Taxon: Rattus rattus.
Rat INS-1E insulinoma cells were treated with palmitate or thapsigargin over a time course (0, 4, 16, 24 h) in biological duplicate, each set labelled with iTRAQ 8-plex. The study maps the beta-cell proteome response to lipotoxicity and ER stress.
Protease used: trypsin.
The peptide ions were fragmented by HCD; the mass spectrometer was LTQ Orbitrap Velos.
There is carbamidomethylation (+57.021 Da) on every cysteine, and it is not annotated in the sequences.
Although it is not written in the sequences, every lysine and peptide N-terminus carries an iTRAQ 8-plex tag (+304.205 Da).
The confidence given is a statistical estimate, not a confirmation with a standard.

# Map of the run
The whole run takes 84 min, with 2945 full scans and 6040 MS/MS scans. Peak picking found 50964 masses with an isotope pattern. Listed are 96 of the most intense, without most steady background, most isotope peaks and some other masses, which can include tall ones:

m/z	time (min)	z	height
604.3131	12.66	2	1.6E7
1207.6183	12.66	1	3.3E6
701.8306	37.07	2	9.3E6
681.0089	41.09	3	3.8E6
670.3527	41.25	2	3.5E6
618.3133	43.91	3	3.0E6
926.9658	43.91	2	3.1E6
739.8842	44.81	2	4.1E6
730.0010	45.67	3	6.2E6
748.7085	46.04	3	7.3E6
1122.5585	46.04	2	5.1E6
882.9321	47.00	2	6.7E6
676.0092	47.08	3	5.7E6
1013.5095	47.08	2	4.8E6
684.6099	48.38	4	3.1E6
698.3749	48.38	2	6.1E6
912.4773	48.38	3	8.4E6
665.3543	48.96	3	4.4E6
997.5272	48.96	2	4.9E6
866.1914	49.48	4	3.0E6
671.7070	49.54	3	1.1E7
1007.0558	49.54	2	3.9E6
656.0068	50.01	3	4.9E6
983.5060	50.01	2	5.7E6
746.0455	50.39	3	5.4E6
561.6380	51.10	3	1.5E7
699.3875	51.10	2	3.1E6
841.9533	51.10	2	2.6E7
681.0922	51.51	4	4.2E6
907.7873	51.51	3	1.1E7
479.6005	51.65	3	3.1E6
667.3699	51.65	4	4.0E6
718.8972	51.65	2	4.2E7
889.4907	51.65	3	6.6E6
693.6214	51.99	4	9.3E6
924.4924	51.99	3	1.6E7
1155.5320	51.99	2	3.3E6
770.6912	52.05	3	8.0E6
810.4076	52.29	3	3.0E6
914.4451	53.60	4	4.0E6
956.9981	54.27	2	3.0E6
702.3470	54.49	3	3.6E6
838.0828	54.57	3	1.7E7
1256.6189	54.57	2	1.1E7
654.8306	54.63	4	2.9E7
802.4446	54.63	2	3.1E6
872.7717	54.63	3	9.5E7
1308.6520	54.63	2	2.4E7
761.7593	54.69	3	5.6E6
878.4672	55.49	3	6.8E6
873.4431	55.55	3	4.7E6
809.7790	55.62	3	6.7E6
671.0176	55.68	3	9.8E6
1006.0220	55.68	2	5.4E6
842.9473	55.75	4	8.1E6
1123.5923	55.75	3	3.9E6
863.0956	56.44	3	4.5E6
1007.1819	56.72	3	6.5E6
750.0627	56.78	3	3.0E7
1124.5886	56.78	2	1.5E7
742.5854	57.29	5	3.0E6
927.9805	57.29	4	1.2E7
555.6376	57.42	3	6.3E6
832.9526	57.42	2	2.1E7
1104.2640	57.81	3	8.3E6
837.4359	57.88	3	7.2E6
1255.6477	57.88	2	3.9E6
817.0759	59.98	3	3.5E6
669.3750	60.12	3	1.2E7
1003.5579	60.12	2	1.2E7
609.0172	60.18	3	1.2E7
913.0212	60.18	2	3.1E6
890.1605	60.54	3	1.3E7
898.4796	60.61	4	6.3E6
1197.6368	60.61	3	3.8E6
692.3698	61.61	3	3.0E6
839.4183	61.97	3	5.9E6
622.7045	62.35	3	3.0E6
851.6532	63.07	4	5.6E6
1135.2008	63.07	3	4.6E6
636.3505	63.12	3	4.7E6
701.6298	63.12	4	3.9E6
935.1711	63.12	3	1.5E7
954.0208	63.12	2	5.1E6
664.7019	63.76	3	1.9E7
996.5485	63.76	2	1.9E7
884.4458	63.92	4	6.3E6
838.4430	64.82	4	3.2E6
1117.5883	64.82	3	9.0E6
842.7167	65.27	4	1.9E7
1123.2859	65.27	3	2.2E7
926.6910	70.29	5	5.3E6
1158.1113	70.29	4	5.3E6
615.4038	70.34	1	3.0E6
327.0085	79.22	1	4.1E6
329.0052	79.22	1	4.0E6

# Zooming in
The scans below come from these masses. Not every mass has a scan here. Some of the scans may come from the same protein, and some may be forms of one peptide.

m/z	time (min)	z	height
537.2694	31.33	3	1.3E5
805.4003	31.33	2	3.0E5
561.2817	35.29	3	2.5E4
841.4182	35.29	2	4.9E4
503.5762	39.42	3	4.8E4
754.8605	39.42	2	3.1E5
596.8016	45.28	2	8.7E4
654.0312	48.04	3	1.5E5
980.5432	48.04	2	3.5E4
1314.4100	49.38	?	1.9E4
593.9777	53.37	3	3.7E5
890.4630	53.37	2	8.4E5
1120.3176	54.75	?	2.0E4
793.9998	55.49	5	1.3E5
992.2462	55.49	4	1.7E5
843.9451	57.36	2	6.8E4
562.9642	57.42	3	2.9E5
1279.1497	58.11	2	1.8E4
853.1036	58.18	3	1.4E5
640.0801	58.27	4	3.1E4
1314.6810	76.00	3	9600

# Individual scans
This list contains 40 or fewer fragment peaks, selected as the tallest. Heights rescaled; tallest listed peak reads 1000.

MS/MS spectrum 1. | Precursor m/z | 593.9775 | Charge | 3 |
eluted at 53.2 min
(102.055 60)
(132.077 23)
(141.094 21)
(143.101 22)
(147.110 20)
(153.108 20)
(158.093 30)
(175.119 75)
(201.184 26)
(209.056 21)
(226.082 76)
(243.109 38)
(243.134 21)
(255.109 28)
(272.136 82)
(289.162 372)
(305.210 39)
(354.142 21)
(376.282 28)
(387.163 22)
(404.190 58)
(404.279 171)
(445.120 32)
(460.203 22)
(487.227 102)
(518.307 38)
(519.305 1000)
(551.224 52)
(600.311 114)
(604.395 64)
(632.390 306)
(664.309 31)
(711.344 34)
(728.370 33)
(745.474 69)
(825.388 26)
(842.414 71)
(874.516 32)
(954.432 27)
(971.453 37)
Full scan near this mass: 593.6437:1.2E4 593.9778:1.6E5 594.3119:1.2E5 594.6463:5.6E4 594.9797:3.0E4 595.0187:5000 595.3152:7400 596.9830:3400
Ions assigned: y1 at 175.119; y2 at 289.162; y3 at 404.190; y4 at 551.224; y5 at 664.309; b1 at 404.279; b2 at 519.305; b3 at 632.390; b4 at 745.474; b5 at 874.516; y1-NH3 at 158.093; y2-NH3 at 272.136; y3-NH3 at 387.163; y4-CH4SO at 487.227; y5-CH4SO at 600.311; y6-CH4SO at 728.370; y7-CH4SO at 842.414; y8-CH4SO at 971.453; a1 at 376.282; a3 at 604.395; int(NQ) at 243.109; int(LE) at 243.134; imm E at 102.055; whole tag at 305.210
Candidates, best first:
1) VDILENQLM[Oxidation]DNR | confident, 99%
From: Glutathione S-transferase Mu 7 (Gstm7, P08009, Rattus norvegicus)

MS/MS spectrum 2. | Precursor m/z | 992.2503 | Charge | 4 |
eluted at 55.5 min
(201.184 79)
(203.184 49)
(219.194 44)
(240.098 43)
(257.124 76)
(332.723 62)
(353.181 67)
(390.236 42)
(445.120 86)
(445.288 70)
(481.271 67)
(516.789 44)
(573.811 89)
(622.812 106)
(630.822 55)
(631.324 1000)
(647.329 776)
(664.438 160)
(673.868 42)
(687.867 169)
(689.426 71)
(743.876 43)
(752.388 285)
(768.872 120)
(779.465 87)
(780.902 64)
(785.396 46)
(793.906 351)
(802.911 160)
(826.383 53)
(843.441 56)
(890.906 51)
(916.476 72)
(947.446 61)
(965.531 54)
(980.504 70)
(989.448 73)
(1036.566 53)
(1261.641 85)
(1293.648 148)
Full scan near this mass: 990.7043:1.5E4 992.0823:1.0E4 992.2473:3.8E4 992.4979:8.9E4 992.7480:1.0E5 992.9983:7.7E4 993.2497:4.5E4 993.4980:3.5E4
Ions assigned: y3 at 664.438; y3++ at 332.723; y4 at 779.465; y4++ at 390.236; y6 at 965.531; y7 at 1036.566; y9 at 1293.648; y9++ at 647.329; y12++ at 768.872; y13++ at 826.383; y14++ at 890.906; y15++ at 947.446; b3 at 689.426; b6++ at 481.271; b7++ at 516.789; b8++ at 573.811; b9 at 1261.641; b9++ at 631.324; b10++ at 687.867; b11++ at 752.388; b12++ at 802.911; b14++ at 916.476; b15++ at 980.504; b9-NH3++ at 622.812; b11-NH3++ at 743.876; b12-H2O++ at 793.906; b13-H2O++ at 843.441; int(QQ) at 257.124
Candidates, best first:
1) LRDSANANDIETVQQLLEDGADPCAADDKGR | confident, 99%
From: Ankyrin repeat domain-containing protein 54 (Ankrd54, Q566C8, Rattus norvegicus)

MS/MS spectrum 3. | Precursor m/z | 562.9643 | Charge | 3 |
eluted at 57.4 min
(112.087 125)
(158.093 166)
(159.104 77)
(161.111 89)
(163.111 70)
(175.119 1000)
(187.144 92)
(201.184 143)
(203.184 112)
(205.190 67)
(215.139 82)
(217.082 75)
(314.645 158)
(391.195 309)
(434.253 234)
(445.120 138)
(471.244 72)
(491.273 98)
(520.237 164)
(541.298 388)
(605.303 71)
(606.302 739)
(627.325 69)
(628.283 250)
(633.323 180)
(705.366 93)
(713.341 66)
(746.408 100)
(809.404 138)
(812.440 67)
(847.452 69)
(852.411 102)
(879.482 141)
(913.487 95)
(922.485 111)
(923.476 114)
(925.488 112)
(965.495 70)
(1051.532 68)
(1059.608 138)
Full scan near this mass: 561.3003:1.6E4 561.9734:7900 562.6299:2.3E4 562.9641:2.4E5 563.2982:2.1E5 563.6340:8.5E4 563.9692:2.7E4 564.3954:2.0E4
Ions assigned: y1 at 175.119; y3 at 391.195; y4 at 520.237; y5 at 633.323; y6 at 746.408; y7 at 847.452; y9 at 1059.608; y11++ at 627.325; b1 at 434.253; b2 at 491.273; b3 at 628.283; y1-NH3 at 158.093; b6-H2O at 923.476; int(LT-CO) at 187.144; int(LT) at 215.139; int(ES) at 217.082; imm R-NH3 at 112.087
Candidates, best first:
1) EGDVLTLLESER plus a sodium ion in place of a proton (+21.982 Da), site not determined | fairly confident, 90%
From: Small ribosomal subunit protein eS28 (Rps28, P62859, Rattus norvegicus)

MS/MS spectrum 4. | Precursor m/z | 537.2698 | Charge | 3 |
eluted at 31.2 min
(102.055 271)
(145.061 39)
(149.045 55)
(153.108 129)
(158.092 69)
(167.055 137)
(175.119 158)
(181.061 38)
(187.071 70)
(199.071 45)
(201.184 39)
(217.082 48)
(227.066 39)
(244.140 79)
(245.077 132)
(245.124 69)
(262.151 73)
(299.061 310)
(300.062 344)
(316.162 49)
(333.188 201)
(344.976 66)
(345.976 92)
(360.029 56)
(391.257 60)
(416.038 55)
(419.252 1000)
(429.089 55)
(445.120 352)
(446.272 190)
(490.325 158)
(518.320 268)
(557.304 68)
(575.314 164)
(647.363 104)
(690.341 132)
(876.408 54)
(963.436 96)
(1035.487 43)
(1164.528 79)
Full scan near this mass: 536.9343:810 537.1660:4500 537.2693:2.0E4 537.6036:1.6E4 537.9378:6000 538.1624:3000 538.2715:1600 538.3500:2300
Ions assigned: y1 at 175.119; y2 at 262.151; y3 at 333.188; y4 at 446.272; y5 at 575.314; y6 at 690.341; y8 at 876.408; y9 at 963.436; b1 at 419.252; b2 at 518.320; b3 at 647.363; b7 at 1035.487; b8 at 1164.528; y1-NH3 at 158.092; y2-H2O at 244.140; y2-NH3 at 245.124; y3-NH3 at 316.162; y5-H2O at 557.304; a1 at 391.257; a2 at 490.325; int(SG) at 145.061; int(GE) at 187.071; int(ES-H2O) at 199.071; int(ES) at 217.082; int(ED-H2O) at 227.066; int(ED) at 245.077; imm E at 102.055
Candidates, best first:
1) NVESGEDELASR | confident, 99%
From: Serine/threonine-protein phosphatase PGAM5, mitochondrial (Pgam5, G3V9N1, Rattus norvegicus)

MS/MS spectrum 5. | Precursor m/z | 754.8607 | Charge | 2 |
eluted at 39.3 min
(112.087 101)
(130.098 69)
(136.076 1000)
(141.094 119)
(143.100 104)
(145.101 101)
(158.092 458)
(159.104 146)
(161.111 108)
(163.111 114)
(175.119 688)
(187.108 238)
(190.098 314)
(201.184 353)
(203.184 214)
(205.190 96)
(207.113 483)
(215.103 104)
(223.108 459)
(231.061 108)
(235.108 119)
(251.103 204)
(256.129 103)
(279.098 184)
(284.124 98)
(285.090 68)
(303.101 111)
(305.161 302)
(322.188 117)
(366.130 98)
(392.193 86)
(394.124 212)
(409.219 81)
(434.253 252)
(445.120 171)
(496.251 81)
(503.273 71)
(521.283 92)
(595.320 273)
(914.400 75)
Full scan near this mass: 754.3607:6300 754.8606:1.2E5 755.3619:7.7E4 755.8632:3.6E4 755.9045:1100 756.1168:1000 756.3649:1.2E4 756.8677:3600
Ions assigned: y1 at 175.119; y2 at 322.188; y3 at 409.219; y4 at 496.251; y5 at 595.320; b1 at 434.253; b2 at 521.283; b5 at 914.400; y1-NH3 at 158.092; y2-NH3 at 305.161; y3-NH3 at 392.193; b2-H2O at 503.273; int(VS) at 187.108; int(SF-CO) at 207.113; int(DV) at 215.103; int(SY-CO) at 223.108; int(DD) at 231.061; int(SF) at 235.108; int(SY) at 251.103; int(YD) at 279.098; int(SYD) at 366.130; int(YDD) at 394.124; imm R-NH3 at 112.087; imm Y at 136.076
Candidates, best first:
1) ESYDDVSSFR | confident, 99%
From: EBNA1 binding protein 2 (Ebna1bp2, M0RDZ0, Rattus norvegicus)

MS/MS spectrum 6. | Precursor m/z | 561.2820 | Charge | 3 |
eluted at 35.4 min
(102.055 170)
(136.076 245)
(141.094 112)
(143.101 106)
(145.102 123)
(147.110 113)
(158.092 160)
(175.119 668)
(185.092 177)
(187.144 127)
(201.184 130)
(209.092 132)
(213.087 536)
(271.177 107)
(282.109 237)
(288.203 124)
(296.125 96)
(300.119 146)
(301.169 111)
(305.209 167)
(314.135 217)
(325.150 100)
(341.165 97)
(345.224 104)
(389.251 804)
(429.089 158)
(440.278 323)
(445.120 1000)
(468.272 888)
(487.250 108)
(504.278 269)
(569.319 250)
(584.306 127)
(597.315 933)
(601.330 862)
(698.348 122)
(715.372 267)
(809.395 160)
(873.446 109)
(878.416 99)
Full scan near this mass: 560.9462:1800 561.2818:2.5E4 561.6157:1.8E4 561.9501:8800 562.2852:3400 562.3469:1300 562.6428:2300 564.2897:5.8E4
Ions assigned: y1 at 175.119; y2 at 288.203; y3 at 389.251; y4 at 504.278; y5 at 601.330; y5++ at 301.169; y6 at 715.372; y8 at 873.446; b1 at 468.272; b2 at 597.315; b4 at 809.395; y1-NH3 at 158.092; y2-NH3 at 271.177; y4-NH3 at 487.250; y5-NH3 at 584.306; y6-NH3 at 698.348; b5-H2O at 878.416; a1 at 440.278; a2 at 569.319; int(PD-CO) at 185.092; int(PD) at 213.087; int(PDS-H2O) at 282.109; int(PDT-H2O) at 296.125; int(PDS) at 300.119; int(PDT) at 314.135; imm E at 102.055; imm Y at 136.076; whole tag at 305.209
Candidates, best first:
1) YEPDSANPDTLR | confident, 99%
From: tRNA (cytosine(34)-C(5))-methyltransferase (Nsun2, D4A3S8, Rattus norvegicus)

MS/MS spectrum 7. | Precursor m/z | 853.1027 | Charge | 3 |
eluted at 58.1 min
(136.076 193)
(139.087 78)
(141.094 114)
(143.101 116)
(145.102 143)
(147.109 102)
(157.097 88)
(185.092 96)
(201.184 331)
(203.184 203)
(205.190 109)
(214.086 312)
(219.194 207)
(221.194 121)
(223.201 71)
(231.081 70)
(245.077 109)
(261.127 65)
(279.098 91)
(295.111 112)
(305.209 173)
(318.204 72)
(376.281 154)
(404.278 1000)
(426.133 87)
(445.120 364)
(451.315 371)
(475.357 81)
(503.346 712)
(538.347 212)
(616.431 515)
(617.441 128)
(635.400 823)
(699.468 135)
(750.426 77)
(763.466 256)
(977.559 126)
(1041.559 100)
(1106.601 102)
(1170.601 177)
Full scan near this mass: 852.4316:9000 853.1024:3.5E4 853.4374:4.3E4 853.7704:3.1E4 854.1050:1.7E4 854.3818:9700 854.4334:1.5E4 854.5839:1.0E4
Ions assigned: y1 at 451.315; y2 at 538.347; y3 at 635.400; y3++ at 318.204; y4 at 750.426; b1 at 404.278; b2 at 503.346; b3 at 616.431; b4 at 763.466; b6 at 1041.559; b7 at 1170.601; b4-CH4SO at 699.468; b6-CH4SO at 977.559; b7-CH4SO at 1106.601; a1 at 376.281; a2 at 475.357; int(PS-CO) at 157.097; int(PS) at 185.092; int(DE) at 245.077; int(LM[Oxidation]) at 261.127; int(YD) at 279.098; int(FM[Oxidation]) at 295.111; int(M[Oxidation]YD) at 426.133; imm Y at 136.076; whole tag at 305.209; b3 M+1 at 617.441
Candidates, best first:
1) VVLM[Oxidation]YDEIFM[Oxidation]TEDPSK | confident, 99%
From: RCG57700, isoform CRA_a (Armh3, A6JHK3, Rattus norvegicus)

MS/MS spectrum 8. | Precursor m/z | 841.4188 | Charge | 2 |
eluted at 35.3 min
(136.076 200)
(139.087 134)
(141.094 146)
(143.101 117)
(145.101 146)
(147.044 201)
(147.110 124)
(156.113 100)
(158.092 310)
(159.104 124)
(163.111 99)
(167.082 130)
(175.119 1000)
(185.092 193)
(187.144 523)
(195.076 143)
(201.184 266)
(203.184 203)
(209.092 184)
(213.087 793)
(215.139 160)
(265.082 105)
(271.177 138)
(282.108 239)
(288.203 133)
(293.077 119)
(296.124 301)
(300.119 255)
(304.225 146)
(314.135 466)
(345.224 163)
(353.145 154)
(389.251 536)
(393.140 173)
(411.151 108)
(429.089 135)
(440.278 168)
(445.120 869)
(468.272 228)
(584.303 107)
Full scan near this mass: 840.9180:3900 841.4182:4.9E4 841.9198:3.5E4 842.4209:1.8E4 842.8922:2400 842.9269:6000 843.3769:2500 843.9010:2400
The same neutral mass as scan 6, in a different charge state and at about the same time. Recurring here: scan 6's b1, y1, y2 and y3.
Ions assigned: y1 at 175.119; y2 at 288.203; y3 at 389.251; b1 at 468.272; y1-NH3 at 158.092; y2-NH3 at 271.177; y5-NH3 at 584.303; a1 at 440.278; int(PDS-H2O) at 282.108; int(PDT-H2O) at 296.124; int(PDS) at 300.119; int(PDT) at 314.135; imm Y at 136.076
Candidates, best first:
1) YEPDSANPDTLR | fairly confident, 90%
From: tRNA (cytosine(34)-C(5))-methyltransferase (Nsun2, D4A3S8, Rattus norvegicus)

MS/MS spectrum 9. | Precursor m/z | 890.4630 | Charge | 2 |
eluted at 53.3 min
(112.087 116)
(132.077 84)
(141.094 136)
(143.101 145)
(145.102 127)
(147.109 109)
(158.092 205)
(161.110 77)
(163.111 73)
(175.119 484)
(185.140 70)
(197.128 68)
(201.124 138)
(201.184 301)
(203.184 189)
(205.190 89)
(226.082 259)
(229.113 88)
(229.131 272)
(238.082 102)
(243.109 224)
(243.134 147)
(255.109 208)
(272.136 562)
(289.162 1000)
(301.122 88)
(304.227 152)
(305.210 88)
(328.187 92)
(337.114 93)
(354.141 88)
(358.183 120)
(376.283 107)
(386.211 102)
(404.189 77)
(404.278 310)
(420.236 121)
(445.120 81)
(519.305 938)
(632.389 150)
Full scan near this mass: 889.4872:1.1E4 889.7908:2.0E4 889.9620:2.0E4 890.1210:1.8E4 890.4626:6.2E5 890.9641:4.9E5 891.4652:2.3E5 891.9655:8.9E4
The same neutral mass as scan 1, in a different charge state and at about the same time. The peaks in common include scan 1's b1, b2, b3, y1, y2 and y3.
Ions assigned: y1 at 175.119; y2 at 289.162; y3 at 404.189; b1 at 404.278; b2 at 519.305; b3 at 632.389; y1-NH3 at 158.092; y2-NH3 at 272.136; a1 at 376.283; int(DI-CO) at 201.124; int(DI) at 229.113; int(NQ) at 243.109; int(LE) at 243.134; imm R-NH3 at 112.087; whole tag at 305.210
Candidates, best first:
1) VDILENQLM[Oxidation]DNR | confident, 99%
From: Glutathione S-transferase Mu 7 (Gstm7, P08009, Rattus norvegicus)

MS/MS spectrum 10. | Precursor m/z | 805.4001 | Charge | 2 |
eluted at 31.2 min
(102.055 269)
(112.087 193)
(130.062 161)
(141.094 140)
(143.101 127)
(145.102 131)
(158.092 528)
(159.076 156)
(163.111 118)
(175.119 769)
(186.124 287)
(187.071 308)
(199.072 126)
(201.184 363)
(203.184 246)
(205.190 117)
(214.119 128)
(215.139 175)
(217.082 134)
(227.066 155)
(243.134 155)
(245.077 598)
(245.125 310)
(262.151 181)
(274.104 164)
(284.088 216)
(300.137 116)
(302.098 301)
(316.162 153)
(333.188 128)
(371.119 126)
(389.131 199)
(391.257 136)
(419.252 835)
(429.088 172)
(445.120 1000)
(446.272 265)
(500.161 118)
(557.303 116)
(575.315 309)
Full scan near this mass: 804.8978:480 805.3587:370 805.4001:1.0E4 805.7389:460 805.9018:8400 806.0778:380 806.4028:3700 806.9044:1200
The same neutral mass as scan 4, at another charge and at about the same time. Recurring here: scan 4's b1, y1, y2, y3, y4 and y5.
Ions assigned: y1 at 175.119; y2 at 262.151; y3 at 333.188; y4 at 446.272; y5 at 575.315; b1 at 419.252; y1-NH3 at 158.092; y2-NH3 at 245.125; y3-NH3 at 316.162; y5-H2O at 557.303; a1 at 391.257; int(ESG) at 274.104; int(GED-H2O) at 284.088; int(GED) at 302.098; int(SGED) at 389.131; imm E at 102.055; imm R-NH3 at 112.087
Candidates, best first:
1) NVESGEDELASR | confident, 99%
From: Serine/threonine-protein phosphatase PGAM5, mitochondrial (Pgam5, G3V9N1, Rattus norvegicus)

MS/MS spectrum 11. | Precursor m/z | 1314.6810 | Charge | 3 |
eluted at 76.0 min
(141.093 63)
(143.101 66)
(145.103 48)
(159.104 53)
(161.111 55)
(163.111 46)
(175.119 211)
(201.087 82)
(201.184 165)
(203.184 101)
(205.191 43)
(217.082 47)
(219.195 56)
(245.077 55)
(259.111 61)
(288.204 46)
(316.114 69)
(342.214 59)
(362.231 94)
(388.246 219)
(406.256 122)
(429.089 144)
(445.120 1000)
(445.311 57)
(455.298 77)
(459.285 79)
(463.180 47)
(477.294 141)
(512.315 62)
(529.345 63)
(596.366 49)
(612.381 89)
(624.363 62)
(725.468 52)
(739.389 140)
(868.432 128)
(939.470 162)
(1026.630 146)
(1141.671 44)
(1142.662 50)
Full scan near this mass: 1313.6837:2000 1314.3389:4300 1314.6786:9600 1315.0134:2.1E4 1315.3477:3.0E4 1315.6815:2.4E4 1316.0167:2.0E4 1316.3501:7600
Ions assigned: y1 at 175.119; y2 at 288.204; y4 at 529.345; b1 at 406.256; b2 at 477.294; b3 at 624.363; b4 at 739.389; b5 at 868.432; b6 at 939.470; y4-NH3 at 512.315; y5-CH4SO at 612.381; y6-CH4SO at 725.468; y9-CH4SO at 1026.630; b2-H2O at 459.285; a3 at 596.366; int(DEA) at 316.114; int(AFDE) at 463.180
Candidates, best first:
1) TAFDEAIAELDTLNEDSYKDSTLIM[Oxidation]QLLR as its M+2 isotope | leaning, 75%
2) TAFDEAIAELDTLN[Deamidated]EDSYKDSTLIM[Oxidation]QLLR as its M+1 isotope | doubtful, 15%
Deamidation and a 13C precursor both add about 1 Da.
From: 14-3-3 protein theta (Ywhaq, P68255, Rattus norvegicus)

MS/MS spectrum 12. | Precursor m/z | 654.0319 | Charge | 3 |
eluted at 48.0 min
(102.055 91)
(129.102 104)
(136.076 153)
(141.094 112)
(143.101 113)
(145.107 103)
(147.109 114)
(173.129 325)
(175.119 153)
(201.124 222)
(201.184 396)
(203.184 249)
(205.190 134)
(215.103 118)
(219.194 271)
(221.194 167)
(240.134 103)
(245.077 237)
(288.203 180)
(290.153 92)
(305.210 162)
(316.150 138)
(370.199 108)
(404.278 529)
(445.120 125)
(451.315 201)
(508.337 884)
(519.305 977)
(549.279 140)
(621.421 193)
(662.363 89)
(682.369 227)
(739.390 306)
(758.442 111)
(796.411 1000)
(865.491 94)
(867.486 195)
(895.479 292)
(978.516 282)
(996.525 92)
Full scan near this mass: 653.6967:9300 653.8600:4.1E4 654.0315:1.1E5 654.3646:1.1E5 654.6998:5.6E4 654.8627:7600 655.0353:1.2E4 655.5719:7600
Ions assigned: y1 at 451.315; y2 at 508.337; y3 at 621.421; y5 at 865.491; b1 at 404.278; b2 at 519.305; b3 at 682.369; b4 at 739.390; b5 at 796.411; b6 at 895.479; b7 at 996.525; b7-H2O at 978.516; a6 at 867.486; int(VT-CO) at 173.129; int(VT) at 201.124; int(VD) at 215.103; int(DE) at 245.077; int(TVD) at 316.150; imm E at 102.055; imm Y at 136.076; whole tag at 305.210
Candidates, best first:
1) VDYGGVTVDELGK | confident, 99%
From: Phosphatidylethanolamine-binding protein 1 (Pebp1, A0A8I5ZLC1, Rattus norvegicus)

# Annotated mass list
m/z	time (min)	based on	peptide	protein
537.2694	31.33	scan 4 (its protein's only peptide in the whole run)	NVESGEDELASR	Pgam5 (rests on one peptide)
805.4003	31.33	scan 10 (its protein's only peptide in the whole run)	NVESGEDELASR	Pgam5 (rests on one peptide)
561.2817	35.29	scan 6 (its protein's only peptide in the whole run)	YEPDSANPDTLR	Nsun2 (rests on one peptide)
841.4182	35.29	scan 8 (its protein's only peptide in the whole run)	YEPDSANPDTLR	Nsun2 (rests on one peptide)
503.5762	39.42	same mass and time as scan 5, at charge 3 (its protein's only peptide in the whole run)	ESYDDVSSFR	Ebna1bp2 (rests on one peptide)
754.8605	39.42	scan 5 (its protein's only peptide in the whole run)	ESYDDVSSFR	Ebna1bp2 (rests on one peptide)
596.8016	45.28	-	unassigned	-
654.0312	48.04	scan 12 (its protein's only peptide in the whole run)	VDYGGVTVDELGK	Pebp1 (rests on one peptide)
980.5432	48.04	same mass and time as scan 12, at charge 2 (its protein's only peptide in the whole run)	VDYGGVTVDELGK	Pebp1 (rests on one peptide)
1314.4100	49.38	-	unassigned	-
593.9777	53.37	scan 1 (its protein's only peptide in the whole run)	VDILENQLM[Oxidation]DNR	Gstm7 (rests on one peptide)
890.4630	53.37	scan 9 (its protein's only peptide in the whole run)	VDILENQLM[Oxidation]DNR	Gstm7 (rests on one peptide)
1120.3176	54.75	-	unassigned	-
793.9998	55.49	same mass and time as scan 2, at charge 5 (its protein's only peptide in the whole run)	LRDSANANDIETVQQLLEDGADPCAADDKGR	Ankrd54 (rests on one peptide)
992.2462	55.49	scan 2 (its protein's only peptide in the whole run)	LRDSANANDIETVQQLLEDGADPCAADDKGR	Ankrd54 (rests on one peptide)
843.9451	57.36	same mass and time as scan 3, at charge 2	EGDVLTLLESER plus a sodium ion in place of a proton (+21.982 Da), site not determined	Rps28
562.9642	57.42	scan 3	EGDVLTLLESER plus a sodium ion in place of a proton (+21.982 Da), site not determined	Rps28
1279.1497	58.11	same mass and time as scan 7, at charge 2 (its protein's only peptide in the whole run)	VVLM[Oxidation]YDEIFM[Oxidation]TEDPSK	Armh3 (rests on one peptide)
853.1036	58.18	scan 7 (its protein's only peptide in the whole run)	VVLM[Oxidation]YDEIFM[Oxidation]TEDPSK	Armh3 (rests on one peptide)
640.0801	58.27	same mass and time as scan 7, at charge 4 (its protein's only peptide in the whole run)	VVLM[Oxidation]YDEIFM[Oxidation]TEDPSK	Armh3 (rests on one peptide)
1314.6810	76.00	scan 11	TAFDEAIAELDTLNEDSYKDSTLIM[Oxidation]QLLR as its M+2 isotope (uncertain)	Ywhaq